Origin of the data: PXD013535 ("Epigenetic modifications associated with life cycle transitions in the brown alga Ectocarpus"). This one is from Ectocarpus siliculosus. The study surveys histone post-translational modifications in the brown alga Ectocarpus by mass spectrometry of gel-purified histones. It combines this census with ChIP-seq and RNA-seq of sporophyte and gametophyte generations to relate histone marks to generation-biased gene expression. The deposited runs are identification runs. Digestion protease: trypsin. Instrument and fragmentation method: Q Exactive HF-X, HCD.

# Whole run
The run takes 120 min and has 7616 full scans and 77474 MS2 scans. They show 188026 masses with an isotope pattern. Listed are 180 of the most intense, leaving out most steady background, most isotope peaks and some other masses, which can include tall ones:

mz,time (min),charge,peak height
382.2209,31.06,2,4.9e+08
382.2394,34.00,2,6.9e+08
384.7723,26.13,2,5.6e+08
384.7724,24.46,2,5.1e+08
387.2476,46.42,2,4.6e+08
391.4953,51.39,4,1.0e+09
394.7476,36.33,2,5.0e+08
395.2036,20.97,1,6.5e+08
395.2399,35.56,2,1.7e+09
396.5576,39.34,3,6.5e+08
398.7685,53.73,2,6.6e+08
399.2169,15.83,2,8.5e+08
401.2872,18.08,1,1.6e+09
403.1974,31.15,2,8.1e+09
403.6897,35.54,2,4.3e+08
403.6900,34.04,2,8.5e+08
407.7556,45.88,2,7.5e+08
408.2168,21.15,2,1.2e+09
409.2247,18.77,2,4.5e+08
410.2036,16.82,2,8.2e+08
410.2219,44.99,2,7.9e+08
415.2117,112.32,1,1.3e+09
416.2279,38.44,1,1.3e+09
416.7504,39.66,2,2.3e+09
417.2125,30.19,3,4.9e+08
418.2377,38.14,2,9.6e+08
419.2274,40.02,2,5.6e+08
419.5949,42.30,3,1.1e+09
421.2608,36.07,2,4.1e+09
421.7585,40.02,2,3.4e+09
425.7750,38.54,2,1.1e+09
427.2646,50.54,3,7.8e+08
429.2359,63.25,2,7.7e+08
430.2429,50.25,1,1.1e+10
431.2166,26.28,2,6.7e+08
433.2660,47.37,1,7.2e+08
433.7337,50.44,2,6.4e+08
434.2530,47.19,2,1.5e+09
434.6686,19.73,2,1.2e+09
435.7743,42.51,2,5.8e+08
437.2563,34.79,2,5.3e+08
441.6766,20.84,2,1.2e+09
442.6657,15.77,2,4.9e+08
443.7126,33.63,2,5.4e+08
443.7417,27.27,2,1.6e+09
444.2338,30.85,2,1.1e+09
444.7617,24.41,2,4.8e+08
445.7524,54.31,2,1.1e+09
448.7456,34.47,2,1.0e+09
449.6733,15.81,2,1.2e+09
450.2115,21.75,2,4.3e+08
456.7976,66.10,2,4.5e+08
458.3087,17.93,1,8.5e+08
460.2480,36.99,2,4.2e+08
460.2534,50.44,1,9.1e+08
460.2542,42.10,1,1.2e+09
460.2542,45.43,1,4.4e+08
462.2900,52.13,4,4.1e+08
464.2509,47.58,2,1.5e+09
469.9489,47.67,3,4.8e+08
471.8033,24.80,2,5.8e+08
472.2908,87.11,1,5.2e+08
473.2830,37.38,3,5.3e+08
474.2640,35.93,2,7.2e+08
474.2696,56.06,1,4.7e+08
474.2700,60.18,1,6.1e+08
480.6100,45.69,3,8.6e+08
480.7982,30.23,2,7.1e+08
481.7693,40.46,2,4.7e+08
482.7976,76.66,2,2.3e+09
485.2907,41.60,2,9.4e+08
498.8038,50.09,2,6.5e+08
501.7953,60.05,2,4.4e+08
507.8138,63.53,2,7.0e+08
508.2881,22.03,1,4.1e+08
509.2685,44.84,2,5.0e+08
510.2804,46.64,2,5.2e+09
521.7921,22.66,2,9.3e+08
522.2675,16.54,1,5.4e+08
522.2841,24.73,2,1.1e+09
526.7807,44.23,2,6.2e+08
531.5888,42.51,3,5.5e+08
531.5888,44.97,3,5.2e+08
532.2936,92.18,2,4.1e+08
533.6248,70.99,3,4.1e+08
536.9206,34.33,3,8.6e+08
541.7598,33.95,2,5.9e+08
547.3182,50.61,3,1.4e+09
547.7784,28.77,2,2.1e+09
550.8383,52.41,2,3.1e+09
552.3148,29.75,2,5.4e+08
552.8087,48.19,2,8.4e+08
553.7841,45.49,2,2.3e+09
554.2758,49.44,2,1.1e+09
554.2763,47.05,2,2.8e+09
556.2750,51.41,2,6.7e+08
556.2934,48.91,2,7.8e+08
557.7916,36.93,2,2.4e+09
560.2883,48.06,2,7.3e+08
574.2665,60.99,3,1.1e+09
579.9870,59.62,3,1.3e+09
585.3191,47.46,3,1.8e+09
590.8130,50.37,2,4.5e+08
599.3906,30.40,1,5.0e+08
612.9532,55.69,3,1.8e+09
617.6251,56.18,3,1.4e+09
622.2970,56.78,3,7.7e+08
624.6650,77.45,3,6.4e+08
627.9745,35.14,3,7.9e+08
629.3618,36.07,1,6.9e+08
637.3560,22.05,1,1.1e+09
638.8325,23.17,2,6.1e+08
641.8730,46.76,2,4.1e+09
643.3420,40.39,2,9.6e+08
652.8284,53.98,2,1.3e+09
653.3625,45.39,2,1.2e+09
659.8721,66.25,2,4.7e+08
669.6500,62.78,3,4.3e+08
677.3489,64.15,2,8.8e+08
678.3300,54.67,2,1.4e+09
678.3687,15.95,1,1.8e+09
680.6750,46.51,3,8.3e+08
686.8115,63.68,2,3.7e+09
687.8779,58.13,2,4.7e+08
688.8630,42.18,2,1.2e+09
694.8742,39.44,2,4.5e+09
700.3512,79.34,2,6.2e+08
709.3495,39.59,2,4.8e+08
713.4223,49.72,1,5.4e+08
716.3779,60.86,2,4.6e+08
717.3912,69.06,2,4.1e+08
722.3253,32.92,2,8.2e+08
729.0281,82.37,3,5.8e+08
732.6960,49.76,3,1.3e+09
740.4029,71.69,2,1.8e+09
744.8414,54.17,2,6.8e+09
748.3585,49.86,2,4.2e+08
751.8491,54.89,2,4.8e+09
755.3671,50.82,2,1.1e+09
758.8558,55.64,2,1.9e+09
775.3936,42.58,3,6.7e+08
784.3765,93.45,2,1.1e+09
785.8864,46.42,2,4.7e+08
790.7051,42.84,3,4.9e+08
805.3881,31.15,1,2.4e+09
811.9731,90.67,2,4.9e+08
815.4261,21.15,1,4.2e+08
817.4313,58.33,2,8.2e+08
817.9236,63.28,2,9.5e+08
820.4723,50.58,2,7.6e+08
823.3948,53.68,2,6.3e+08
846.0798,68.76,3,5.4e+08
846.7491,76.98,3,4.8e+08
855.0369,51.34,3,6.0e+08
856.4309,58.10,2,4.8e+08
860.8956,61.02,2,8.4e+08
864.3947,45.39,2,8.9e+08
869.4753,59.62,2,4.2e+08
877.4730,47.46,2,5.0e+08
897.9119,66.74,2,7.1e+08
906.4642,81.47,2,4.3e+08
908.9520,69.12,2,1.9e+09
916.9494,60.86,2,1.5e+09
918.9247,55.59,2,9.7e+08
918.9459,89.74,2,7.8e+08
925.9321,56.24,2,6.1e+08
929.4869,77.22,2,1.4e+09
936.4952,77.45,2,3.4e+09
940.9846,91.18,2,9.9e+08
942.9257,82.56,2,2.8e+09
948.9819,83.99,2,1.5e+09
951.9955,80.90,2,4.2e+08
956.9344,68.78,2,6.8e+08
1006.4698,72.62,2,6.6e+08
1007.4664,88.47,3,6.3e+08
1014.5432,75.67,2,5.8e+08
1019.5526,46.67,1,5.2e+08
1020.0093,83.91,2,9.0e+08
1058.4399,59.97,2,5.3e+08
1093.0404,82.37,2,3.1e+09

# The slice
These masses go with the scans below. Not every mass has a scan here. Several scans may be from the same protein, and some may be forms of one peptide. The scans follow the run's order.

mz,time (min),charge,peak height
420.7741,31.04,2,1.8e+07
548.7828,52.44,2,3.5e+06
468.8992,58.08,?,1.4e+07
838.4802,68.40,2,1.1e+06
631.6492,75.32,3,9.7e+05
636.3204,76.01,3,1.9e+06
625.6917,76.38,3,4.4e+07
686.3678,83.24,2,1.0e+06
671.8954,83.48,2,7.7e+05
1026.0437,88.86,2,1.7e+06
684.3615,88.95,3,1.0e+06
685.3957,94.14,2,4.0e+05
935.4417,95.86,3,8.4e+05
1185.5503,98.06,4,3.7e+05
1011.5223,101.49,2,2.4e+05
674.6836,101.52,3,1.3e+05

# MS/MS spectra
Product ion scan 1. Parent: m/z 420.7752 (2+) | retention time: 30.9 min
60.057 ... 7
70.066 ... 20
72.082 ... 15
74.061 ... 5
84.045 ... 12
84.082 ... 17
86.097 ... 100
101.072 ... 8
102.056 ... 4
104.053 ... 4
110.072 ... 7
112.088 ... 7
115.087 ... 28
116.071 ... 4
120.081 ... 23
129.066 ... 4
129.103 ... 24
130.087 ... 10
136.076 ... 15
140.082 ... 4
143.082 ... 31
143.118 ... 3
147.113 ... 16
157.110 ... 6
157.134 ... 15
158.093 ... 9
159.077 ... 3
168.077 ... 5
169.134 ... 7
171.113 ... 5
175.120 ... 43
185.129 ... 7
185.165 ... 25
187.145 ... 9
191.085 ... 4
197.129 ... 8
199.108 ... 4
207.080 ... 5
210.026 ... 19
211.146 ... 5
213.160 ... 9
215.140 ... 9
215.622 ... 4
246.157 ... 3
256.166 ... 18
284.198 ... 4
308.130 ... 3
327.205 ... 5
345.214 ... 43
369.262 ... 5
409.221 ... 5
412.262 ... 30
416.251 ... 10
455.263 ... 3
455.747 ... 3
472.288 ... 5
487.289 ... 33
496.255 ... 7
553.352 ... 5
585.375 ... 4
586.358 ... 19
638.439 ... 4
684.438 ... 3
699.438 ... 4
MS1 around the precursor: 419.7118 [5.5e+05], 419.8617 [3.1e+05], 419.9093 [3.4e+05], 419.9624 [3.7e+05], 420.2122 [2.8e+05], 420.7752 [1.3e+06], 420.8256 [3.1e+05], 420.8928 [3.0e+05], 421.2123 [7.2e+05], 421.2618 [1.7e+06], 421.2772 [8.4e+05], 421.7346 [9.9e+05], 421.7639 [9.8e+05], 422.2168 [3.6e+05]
Interpreted peaks:
70.066 → Imm-P
72.082 → Imm-V
86.097 → Imm-L/I
112.088 → Imm-R-NH3
157.110 → y1-H2O
158.093 → y1-NH3
175.120 → y1
369.262 → b3
412.262 → precursor-NH3^2
455.263 → y4-NH3
472.288 → y4
553.352 → b5
585.375 → y5
684.438 → y6
Proposed sequence: RVLPSLR
Match probability: 45%
Could also be: RVIPSLR (confidence 45%)
The I/L forms fit the peaks equally well.

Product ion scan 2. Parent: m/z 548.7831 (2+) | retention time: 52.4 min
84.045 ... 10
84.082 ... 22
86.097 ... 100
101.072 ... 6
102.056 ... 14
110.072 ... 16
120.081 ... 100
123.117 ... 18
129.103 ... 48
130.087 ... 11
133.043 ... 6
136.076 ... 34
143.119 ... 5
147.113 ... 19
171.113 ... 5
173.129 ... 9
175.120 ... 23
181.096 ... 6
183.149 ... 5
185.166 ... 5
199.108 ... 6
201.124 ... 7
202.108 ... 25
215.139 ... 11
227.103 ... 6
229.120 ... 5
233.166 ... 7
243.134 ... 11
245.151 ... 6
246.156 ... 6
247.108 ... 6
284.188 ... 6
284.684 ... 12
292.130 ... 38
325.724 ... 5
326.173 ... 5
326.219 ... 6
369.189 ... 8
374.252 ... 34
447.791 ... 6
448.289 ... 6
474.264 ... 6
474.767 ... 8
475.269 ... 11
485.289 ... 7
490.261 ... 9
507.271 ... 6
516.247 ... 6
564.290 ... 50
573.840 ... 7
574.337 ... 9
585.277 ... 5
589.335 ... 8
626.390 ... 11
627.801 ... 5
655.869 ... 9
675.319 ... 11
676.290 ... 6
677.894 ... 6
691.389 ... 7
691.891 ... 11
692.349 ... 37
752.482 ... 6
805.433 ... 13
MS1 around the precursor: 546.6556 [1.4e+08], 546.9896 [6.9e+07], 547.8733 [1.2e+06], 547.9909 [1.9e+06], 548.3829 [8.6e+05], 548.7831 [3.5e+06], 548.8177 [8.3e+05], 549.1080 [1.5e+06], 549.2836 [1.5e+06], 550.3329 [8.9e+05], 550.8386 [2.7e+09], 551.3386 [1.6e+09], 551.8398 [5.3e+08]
Interpreted peaks:
84.045 → Imm-Q-NH3
86.097 → Imm-L/I
101.072 → Imm-Q
120.081 → Imm-F
175.120 → y1
246.156 → y2
292.130 → b3
507.271 → y5
516.247 → b5-NH3
564.290 → y6
675.319 → y7-NH3
692.349 → y7
805.433 → y8
Proposed sequence: SGFLQGGGFAR
Match probability: 99%

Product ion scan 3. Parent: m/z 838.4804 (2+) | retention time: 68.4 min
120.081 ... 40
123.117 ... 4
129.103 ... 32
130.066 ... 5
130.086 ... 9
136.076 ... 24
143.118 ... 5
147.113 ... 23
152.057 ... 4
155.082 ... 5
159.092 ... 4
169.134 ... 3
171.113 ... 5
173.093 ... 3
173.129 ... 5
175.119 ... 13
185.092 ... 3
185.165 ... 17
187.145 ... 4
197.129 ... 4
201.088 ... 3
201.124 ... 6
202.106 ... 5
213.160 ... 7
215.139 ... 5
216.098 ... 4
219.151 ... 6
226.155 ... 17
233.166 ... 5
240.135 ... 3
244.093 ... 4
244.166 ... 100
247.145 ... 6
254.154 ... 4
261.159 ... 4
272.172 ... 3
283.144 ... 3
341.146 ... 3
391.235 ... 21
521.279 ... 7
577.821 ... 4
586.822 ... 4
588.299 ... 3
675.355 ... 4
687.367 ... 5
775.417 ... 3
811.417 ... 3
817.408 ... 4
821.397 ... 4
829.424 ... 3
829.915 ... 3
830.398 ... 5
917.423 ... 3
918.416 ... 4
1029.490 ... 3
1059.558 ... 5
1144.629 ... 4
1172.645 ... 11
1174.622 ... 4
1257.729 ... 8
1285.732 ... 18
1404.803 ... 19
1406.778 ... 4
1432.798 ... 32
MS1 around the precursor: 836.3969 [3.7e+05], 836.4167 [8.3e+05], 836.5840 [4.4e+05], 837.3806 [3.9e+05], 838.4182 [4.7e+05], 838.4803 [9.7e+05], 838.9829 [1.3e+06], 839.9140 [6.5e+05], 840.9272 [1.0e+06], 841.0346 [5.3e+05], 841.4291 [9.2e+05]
Interpreted peaks:
120.081 → Imm-F
129.103 → y1-H2O
130.086 → y1-NH3
147.113 → y1
173.129 → int. SL-CO
185.092 → int. PS
201.124 → int. SL
219.151 → a2
226.155 → y2-H2O
233.166 → int. LF-CO
244.166 → y2
247.145 → b2
261.159 → int. LF
391.235 → y3
521.279 → b10-H2O^2
577.821 → b11-H2O^2
586.822 → b11^2
675.355 → b6
1059.558 → b10
1172.645 → b11
1257.729 → a12
1285.732 → b12
1404.803 → a13
1432.798 → b13
Proposed sequence: VFTGNRPSLSLLFPK
Match probability: 95%

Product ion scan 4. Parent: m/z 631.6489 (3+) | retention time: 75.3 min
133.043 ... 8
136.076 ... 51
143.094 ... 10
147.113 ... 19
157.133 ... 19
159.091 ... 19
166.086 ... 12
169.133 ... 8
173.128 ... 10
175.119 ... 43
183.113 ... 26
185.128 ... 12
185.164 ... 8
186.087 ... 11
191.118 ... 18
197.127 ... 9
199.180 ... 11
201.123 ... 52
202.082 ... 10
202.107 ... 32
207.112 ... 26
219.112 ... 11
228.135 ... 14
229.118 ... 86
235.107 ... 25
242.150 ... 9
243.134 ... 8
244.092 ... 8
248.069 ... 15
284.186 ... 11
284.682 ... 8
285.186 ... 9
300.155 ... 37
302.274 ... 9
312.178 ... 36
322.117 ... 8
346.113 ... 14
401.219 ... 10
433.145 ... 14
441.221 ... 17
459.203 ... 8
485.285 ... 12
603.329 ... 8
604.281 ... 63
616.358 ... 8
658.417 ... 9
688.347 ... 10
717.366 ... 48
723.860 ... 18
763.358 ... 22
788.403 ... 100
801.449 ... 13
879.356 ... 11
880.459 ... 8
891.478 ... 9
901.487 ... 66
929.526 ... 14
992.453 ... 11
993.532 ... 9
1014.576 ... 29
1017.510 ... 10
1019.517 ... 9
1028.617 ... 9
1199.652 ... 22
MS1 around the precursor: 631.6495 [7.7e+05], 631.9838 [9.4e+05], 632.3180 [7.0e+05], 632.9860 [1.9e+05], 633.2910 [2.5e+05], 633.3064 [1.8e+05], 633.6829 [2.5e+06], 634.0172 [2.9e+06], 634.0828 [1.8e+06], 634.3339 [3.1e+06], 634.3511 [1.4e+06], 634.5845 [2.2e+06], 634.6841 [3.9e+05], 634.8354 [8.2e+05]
Interpreted peaks:
133.043 → Imm-C(cam)
136.076 → Imm-Y
157.133 → int. LA-CO
175.119 → y1
185.128 → int. LA
186.087 → int. GQ
191.118 → int. AF-CO
201.123 → a2
207.112 → int. FS-CO
219.112 → int. AF
229.118 → b2
235.107 → int. FS
242.150 → int. QL
248.069 → int. SC[Carbamidomethyl]
300.155 → b3
312.178 → y2
441.221 → y3
459.203 → int. C[Carbamidomethyl]GQL
604.281 → y4
717.366 → y5
723.860 → y12^2
788.403 → y6
901.487 → y7
992.453 → b9
1014.576 → y8
1199.652 → y10
Proposed sequence: LDAFSC[Carbamidomethyl]GQLLAIYEHR
Match probability: 99%

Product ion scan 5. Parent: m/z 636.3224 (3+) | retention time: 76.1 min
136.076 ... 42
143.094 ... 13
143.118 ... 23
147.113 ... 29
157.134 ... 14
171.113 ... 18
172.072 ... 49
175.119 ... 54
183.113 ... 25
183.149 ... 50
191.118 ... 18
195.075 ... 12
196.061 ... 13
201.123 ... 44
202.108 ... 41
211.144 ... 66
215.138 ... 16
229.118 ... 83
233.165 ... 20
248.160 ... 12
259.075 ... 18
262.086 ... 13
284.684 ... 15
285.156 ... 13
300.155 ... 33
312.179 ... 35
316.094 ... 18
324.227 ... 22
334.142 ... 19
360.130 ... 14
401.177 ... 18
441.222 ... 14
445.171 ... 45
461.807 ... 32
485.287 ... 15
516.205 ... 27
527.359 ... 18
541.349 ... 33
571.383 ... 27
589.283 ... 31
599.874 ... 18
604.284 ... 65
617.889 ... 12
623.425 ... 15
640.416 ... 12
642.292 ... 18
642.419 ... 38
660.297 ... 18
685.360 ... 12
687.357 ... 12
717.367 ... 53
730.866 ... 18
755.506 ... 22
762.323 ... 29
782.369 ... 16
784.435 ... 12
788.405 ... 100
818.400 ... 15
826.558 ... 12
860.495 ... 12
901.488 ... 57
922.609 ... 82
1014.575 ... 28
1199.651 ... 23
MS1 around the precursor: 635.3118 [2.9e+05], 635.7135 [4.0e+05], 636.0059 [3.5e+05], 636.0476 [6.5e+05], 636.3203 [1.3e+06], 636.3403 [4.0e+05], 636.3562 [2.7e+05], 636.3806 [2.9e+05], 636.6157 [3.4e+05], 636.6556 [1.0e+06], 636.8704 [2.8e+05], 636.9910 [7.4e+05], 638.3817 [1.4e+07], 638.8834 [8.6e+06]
Against scan 4, the neutral mass is about 14.02 Da heavier. Recurring here: that scan's y2, y3, y4, y5, y6, y7, y8 and y10. Shifted by that mass, divided by the ion's charge: scan 4's y12^2 to 730.866.
Interpreted peaks:
136.076 → Imm-Y
175.119 → y1
201.123 → a2
229.118 → b2
300.155 → b3
312.179 → y2
334.142 → int. DAF
441.222 → y3
604.284 → y4
687.357 → y11^2
717.367 → y5
730.866 → y12^2
788.405 → y6
901.488 → y7
1014.575 → y8
1199.651 → y10
Proposed sequence: LDAFSC[Propionamide]GQLLAIYEHR
Match probability: 90%

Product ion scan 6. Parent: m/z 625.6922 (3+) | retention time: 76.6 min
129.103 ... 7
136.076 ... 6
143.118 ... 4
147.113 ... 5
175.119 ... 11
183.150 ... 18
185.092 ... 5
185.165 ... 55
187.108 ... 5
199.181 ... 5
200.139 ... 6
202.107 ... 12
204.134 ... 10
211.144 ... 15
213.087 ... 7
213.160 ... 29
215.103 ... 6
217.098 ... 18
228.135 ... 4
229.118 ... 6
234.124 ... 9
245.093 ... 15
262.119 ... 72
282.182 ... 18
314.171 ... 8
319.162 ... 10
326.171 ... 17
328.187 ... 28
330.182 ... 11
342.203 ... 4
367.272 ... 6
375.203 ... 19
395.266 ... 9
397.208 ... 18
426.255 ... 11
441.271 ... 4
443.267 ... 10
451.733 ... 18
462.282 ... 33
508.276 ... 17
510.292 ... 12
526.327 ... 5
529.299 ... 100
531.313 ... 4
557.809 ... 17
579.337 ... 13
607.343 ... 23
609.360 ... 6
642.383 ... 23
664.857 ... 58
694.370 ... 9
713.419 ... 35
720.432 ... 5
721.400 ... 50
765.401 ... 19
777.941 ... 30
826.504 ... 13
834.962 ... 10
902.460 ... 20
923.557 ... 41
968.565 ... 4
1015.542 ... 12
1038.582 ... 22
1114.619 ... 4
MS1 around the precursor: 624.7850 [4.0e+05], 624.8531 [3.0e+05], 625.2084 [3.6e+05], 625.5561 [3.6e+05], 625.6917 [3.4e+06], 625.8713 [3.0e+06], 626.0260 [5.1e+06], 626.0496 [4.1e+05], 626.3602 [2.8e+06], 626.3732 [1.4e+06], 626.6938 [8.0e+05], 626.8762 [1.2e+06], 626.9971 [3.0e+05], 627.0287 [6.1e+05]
Interpreted peaks: nothing assigned
Proposed sequence: no confident match
Seems to contain ions of: VLDPLAIPIDGK/2 at m/z 625.87, with y1 147.113, y2 204.134, b2 213.160, y3 319.162, b3 328.187, y5 529.299, b6 609.360, y6 642.383, y7 713.419, y8 826.504, y9 923.557, y10 1038.582

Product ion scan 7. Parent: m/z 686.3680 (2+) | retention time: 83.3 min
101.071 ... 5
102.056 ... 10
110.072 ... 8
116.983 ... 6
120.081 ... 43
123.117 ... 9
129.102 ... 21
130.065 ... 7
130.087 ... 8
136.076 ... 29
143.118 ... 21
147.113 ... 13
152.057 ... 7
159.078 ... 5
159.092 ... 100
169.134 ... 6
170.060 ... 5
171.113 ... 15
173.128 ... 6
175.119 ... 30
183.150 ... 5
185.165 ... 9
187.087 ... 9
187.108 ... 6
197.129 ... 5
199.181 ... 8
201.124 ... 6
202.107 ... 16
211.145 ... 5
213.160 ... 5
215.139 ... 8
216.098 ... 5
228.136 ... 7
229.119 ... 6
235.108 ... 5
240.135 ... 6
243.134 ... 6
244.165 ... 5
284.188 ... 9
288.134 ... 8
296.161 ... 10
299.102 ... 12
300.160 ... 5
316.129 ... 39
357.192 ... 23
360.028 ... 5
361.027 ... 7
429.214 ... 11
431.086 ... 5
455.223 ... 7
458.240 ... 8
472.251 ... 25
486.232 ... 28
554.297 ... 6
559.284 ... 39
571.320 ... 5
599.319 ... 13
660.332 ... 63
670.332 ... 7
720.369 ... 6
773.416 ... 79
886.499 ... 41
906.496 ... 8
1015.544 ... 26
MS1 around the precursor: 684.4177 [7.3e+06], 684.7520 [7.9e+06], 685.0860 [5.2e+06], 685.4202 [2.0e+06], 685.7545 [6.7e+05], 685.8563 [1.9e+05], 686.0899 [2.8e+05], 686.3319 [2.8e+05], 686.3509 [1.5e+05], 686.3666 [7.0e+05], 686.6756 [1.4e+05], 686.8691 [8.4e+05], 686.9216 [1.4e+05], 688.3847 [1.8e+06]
Interpreted peaks:
102.056 → Imm-E
143.118 → a2
159.092 → Imm-W
171.113 → b2
175.119 → y1
197.129 → int. LT-H2O
215.139 → int. LT
243.134 → int. EI
288.134 → int. WE-CO
316.129 → int. WE
357.192 → b3
429.214 → int. LWE
455.223 → y4-NH3
458.240 → a4
472.251 → y4
486.232 → b4
559.284 → y5
571.320 → a5
599.319 → b5
660.332 → y6
773.416 → y7
886.499 → y8
1015.544 → y9
Proposed sequence: GLWEILTSPAER
Match probability: 99%

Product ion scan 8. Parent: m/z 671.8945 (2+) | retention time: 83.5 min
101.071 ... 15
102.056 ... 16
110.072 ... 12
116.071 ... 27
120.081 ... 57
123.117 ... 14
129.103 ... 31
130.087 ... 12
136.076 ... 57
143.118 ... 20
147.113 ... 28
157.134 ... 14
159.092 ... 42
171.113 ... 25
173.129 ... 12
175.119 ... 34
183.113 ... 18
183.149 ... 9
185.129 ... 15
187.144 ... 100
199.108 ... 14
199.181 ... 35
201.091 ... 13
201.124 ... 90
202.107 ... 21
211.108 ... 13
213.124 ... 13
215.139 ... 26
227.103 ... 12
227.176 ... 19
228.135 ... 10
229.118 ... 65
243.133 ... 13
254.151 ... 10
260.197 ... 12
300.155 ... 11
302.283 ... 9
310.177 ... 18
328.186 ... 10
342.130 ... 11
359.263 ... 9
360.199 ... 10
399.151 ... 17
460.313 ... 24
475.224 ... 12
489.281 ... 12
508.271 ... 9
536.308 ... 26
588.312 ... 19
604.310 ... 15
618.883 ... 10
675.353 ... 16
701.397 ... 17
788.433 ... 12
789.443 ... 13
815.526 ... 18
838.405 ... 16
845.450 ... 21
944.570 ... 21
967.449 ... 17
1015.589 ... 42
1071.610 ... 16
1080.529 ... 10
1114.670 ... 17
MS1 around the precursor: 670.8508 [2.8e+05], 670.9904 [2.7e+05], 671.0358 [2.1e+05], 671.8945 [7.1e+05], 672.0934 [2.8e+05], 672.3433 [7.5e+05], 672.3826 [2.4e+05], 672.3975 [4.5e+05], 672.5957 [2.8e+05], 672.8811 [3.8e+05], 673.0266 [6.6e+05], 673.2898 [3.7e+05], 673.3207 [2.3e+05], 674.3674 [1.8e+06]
Interpreted peaks:
102.056 → a1
129.103 → y1-H2O
130.087 → y1-NH3
147.113 → y1
201.124 → a2
211.108 → b2-H2O
229.118 → b2
260.197 → y2
300.155 → int. VAE
310.177 → b3-H2O
328.186 → b3
359.263 → y3
460.313 → y4
815.526 → y7
944.570 → y8
1114.670 → y10
Proposed sequence: EVVAEELITVLK
Match probability: 99%

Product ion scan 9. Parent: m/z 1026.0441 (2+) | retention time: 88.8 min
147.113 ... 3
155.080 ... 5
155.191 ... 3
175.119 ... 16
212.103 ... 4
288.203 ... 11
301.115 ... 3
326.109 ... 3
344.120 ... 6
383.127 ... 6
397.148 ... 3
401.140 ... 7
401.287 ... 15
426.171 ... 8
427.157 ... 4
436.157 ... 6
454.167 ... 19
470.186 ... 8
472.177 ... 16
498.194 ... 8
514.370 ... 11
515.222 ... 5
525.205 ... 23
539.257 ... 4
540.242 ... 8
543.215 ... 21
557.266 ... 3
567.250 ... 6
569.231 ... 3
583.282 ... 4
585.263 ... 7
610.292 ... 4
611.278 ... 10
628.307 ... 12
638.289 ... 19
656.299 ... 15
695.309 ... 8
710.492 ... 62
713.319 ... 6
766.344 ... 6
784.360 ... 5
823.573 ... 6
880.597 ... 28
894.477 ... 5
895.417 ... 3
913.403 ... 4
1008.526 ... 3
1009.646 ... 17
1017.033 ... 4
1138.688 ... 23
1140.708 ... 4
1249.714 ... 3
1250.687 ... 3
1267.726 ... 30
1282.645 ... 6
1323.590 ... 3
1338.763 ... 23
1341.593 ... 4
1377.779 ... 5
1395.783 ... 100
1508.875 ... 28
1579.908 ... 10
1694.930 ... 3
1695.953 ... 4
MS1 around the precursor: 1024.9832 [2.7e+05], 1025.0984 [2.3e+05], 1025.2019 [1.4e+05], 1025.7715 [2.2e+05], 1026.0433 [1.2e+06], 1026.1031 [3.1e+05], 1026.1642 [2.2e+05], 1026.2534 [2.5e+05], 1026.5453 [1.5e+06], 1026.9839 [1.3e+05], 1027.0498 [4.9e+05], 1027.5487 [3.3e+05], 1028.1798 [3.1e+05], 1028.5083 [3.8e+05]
Interpreted peaks:
175.119 → y1
288.203 → y2
301.115 → int. GGDA
401.287 → y3
454.167 → b7-H2O
472.177 → b7
514.370 → y4
515.222 → a8
525.205 → b8-H2O
543.215 → b8
628.307 → a9
638.289 → b9-H2O
656.299 → b9
695.309 → b10-H2O
710.492 → y6
713.319 → b10
766.344 → b11-H2O
784.360 → b11
823.573 → y7
880.597 → y8
913.403 → b12
1009.646 → y9
1017.033 → precursor-H2O^2
1138.688 → y10
1249.714 → y11-H2O
1250.687 → y11-NH3
1267.726 → y11
1323.590 → b16-H2O
1338.763 → y12
1341.593 → b16
1377.779 → y13-H2O
1395.783 → y13
1508.875 → y14
1579.908 → y15
1694.930 → y16
Proposed sequence: AGGGGGDALGAEEEGLPVLLLR
Match probability: 99%

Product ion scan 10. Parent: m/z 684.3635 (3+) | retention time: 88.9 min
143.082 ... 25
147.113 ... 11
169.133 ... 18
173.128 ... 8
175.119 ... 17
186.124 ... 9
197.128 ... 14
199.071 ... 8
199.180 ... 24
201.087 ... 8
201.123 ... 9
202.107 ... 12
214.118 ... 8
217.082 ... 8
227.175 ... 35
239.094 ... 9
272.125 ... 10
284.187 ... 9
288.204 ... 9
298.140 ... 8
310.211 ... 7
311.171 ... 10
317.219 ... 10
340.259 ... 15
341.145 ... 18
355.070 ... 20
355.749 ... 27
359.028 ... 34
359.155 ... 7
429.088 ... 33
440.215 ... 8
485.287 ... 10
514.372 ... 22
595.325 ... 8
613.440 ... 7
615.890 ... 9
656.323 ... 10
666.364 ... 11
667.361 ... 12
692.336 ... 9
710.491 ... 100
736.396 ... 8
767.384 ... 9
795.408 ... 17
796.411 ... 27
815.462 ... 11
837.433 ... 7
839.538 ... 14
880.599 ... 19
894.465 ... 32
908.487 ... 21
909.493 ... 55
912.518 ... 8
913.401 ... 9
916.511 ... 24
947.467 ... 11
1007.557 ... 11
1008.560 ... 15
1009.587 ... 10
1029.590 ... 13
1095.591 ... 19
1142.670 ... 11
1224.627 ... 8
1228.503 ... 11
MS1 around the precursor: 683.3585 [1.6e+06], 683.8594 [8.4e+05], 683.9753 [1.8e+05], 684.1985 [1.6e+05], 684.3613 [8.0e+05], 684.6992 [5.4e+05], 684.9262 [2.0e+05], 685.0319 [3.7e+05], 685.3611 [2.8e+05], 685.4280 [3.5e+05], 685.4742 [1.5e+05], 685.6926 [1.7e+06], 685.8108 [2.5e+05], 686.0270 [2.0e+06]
The same neutral mass as scan 9, in a different charge state and at about the same time. Shared peaks include scan 9's b12, y1, y2, y4, y6 and y8.
Interpreted peaks:
175.119 → y1
288.204 → y2
310.211 → int. LPV
340.259 → int. LLL
355.749 → y6^2
514.372 → y4
613.440 → y5
710.491 → y6
880.599 → y8
913.401 → b12
1228.503 → b15
Proposed sequence: AGGGGGDALGAEEEGLPVLLLR
Match probability: 90%
Probable second peptide in the scan: AAESVLEAFMGLK/2 at m/z 683.36, with b2 143.082, y1 147.113, b3 272.125, y3 317.219, b4 359.155, y5 595.325, y6 666.364, y7 795.408, y8 908.487, y9 1007.557

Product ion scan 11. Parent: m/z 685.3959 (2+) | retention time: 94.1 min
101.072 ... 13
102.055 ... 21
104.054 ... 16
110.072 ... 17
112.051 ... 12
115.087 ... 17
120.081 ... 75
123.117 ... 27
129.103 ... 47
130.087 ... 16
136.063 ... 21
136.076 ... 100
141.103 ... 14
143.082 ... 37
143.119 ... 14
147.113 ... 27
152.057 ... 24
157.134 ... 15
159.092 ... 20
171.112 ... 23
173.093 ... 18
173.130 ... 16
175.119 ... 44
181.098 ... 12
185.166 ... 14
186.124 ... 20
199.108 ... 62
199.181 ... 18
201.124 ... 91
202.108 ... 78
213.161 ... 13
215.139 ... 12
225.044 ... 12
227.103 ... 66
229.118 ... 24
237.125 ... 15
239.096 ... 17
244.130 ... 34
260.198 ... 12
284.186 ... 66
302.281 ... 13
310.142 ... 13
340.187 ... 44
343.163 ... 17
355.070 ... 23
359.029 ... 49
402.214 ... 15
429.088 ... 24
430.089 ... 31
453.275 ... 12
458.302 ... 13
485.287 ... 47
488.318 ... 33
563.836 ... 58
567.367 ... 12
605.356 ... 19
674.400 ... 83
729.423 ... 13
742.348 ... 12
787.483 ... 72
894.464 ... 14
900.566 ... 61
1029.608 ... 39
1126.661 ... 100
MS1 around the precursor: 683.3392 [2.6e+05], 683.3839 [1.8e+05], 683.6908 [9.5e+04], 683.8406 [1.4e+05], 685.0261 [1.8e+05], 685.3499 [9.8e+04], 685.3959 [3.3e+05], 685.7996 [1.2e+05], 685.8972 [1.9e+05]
Interpreted peaks:
102.055 → Imm-E
115.087 → a2
143.082 → b2
159.092 → Imm-W
175.119 → y1
244.130 → b3
340.187 → int. PEL
453.275 → int. PELL
488.318 → y4
563.836 → y9^2
605.356 → y10-H2O^2
674.400 → y5
787.483 → y6
900.566 → y7
1029.608 → y8
1126.661 → y9
Proposed sequence: AATPELLWSLLR
Match probability: 99%

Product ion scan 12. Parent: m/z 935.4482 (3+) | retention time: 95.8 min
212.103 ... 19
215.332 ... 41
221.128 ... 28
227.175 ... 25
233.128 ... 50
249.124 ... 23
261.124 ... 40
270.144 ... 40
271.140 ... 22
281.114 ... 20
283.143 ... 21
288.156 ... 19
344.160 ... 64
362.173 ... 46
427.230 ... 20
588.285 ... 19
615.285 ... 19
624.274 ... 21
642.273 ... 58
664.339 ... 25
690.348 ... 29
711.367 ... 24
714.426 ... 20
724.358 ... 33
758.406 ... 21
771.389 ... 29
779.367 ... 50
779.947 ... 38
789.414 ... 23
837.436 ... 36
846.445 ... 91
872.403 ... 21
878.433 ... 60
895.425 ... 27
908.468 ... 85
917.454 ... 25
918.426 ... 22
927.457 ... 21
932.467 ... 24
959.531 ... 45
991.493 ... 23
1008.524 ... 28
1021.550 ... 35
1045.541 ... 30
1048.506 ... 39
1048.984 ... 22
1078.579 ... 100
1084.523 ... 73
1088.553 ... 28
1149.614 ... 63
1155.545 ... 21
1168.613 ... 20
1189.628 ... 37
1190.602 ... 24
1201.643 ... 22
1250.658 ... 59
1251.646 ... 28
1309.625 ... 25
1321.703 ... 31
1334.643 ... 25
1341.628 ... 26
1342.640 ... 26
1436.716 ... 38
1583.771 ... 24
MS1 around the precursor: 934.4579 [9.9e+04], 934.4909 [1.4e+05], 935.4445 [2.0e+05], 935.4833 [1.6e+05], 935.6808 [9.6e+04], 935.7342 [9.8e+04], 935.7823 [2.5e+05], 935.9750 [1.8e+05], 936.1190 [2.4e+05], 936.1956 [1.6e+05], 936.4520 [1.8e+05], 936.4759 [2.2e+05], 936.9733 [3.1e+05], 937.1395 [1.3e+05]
Interpreted peaks:
615.285 → b7
690.348 → y5
789.414 → y6
846.445 → y7
872.403 → b10
959.531 → y8
1088.553 → y9
1189.628 → y10
Proposed sequence: GDTQAAASAVEQEEDLTELGVDTLWR
Match probability: 90%
Probable second peptide in the scan: SSIFDATAGIALTDDFVK/2 at m/z 935.98, with b3 288.156, y7 837.436, y8 908.468, y9 1021.550, y10 1078.579, y11 1149.614, y12 1250.658, y14 1436.716

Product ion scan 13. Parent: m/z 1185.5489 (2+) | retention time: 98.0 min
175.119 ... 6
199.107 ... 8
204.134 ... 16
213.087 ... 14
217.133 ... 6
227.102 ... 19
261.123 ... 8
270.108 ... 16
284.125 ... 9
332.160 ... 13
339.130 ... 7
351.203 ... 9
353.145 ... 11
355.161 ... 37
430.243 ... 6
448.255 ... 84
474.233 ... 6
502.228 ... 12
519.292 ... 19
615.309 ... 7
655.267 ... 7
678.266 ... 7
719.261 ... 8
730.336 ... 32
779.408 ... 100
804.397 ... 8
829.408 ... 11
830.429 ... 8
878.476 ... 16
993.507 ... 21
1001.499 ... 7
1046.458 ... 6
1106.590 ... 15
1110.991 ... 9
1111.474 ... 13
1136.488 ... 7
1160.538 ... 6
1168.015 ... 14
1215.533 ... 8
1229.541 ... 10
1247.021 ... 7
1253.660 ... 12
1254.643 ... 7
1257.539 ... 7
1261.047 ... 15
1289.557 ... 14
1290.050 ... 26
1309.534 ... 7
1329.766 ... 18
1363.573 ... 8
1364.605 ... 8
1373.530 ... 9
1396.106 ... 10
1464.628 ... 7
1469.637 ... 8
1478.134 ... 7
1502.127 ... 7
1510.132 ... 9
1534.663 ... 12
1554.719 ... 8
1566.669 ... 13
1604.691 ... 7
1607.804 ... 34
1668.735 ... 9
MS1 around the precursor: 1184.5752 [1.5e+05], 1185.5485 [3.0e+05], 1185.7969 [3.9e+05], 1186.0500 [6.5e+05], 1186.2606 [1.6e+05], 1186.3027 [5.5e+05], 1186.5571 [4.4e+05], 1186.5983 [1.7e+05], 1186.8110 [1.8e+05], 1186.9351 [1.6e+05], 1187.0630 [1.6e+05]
Interpreted peaks: nothing assigned
Proposed sequence: no confident match

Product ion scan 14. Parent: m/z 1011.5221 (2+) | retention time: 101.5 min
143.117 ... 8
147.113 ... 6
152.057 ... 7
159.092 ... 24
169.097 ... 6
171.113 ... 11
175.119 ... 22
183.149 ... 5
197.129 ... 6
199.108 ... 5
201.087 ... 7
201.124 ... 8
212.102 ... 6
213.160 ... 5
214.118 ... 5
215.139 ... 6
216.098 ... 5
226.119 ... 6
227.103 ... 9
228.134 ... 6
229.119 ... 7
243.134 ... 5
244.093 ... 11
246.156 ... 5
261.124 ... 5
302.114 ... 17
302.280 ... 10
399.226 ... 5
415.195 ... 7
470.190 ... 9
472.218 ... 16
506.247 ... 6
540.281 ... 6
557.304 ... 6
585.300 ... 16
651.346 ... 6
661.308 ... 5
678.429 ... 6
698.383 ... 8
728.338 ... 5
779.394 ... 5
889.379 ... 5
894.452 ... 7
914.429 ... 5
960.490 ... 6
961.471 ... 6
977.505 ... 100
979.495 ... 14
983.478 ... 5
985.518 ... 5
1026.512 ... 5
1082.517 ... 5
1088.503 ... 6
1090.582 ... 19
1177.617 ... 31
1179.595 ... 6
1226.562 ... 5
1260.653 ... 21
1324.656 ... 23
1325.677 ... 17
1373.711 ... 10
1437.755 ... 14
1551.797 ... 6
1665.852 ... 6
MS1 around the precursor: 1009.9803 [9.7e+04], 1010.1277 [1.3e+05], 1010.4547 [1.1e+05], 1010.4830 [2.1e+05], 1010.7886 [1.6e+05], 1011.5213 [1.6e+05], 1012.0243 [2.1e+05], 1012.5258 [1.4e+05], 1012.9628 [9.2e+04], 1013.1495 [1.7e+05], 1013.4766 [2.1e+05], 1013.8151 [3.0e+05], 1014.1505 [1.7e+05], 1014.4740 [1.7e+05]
Interpreted peaks:
143.117 → a2
159.092 → Imm-W
171.113 → b2
175.119 → y1
199.108 → int. PT
201.124 → int. SL
215.139 → int. EL-CO
229.119 → int. DL
243.134 → int. EL
246.156 → y2
302.114 → int. WD
399.226 → int. SLPT
415.195 → int. WDL
472.218 → b4
557.304 → a5
585.300 → b5
651.346 → y5
698.383 → b6
779.394 → y6
960.490 → y8-NH3
977.505 → y8
1090.582 → y9
1177.617 → y10
1260.653 → y11-CH4SO
1324.656 → y11
1437.755 → y12
1665.852 → y14
Proposed sequence: AVWDLLM[Oxidation]SLPTQYELAR
Match probability: 99%

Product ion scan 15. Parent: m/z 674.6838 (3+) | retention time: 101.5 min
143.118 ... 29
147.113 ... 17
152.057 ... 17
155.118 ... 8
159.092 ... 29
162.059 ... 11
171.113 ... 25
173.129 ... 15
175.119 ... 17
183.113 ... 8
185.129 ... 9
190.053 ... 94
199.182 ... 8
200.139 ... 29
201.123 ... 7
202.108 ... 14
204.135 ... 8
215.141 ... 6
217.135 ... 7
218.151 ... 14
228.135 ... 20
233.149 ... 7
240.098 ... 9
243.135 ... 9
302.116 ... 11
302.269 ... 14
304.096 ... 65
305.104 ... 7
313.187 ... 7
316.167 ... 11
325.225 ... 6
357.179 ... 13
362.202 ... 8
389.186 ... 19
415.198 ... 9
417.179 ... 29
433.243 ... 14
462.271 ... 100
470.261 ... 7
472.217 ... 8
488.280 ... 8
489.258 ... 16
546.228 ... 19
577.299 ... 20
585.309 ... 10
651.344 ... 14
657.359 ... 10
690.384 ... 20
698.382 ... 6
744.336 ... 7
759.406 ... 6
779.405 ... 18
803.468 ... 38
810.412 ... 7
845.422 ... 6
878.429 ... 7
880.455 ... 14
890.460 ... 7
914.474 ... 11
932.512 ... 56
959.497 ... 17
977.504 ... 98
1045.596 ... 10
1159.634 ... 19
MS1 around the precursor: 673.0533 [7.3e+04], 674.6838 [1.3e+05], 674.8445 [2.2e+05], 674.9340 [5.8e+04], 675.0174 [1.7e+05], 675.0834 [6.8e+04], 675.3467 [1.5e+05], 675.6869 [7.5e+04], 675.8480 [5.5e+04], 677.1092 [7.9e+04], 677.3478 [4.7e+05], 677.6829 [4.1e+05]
Same neutral mass as scan 14, in a different charge state and at about the same time. Recurring here: scan 14's b2, b4, b5, b6, y1, y5, y6 and y8.
Interpreted peaks:
143.118 → a2
159.092 → Imm-W
171.113 → b2
175.119 → y1
415.198 → int. WDL
472.217 → b4
488.280 → y4
489.258 → y8^2
585.309 → b5
651.344 → y5
698.382 → b6
779.405 → y6
845.422 → b7
880.455 → y7
959.497 → y8-H2O
977.504 → y8
Proposed sequence: AVWDLLM[Oxidation]SLPTQYELAR
Match probability: 99%

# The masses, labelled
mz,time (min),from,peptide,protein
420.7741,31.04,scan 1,RVLPSLR (I or L uncertain),USP domain-containing protein (D8LIA1)
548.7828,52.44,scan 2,SGFLQGGGFAR,USP domain-containing protein (D8LIA1)
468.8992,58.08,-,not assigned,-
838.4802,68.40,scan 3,VFTGNRPSLSLLFPK,Glucose-6-phosphate isomerase (D8LQV8)
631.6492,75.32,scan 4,LDAFSC[Carbamidomethyl]GQLLAIYEHR,Glucose-6-phosphate isomerase (D8LQV8)
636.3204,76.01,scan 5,LDAFSC[Propionamide]GQLLAIYEHR,Glucose-6-phosphate isomerase (D8LQV8)
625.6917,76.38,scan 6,not assigned,-
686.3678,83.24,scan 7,GLWEILTSPAER,USP domain-containing protein (D8LIA1)
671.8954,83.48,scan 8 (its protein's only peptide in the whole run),EVVAEELITVLK,Uncharacterized protein (D7FSH1) (rests on one peptide)
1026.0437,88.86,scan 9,AGGGGGDALGAEEEGLPVLLLR,USP domain-containing protein (D8LIA1)
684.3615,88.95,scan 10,AGGGGGDALGAEEEGLPVLLLR,USP domain-containing protein (D8LIA1)
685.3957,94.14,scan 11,AATPELLWSLLR,USP domain-containing protein (D8LIA1)
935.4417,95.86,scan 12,GDTQAAASAVEQEEDLTELGVDTLWR,USP domain-containing protein (D8LIA1)
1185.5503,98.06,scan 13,not assigned,-
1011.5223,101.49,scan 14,AVWDLLM[Oxidation]SLPTQYELAR,USP domain-containing protein (D8LIA1)
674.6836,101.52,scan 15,AVWDLLM[Oxidation]SLPTQYELAR,USP domain-containing protein (D8LIA1)

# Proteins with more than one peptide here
- Scans 1, 2, 7, 9, 10, 11, 12, 14 and 15: 7 peptides of USP domain-containing protein (Esi_0206_0060, D8LIA1). These scans cover residues 53-64, 242-263, 319-330, 407-432, 603-619, 713-723 and 1188-1194 of its 2111 residues.
- Scans 3, 4 and 5: 2 peptides of Glucose-6-phosphate isomerase (Esi_0060_0128, D8LQV8). These scans cover residues 464-494 of its 559 residues.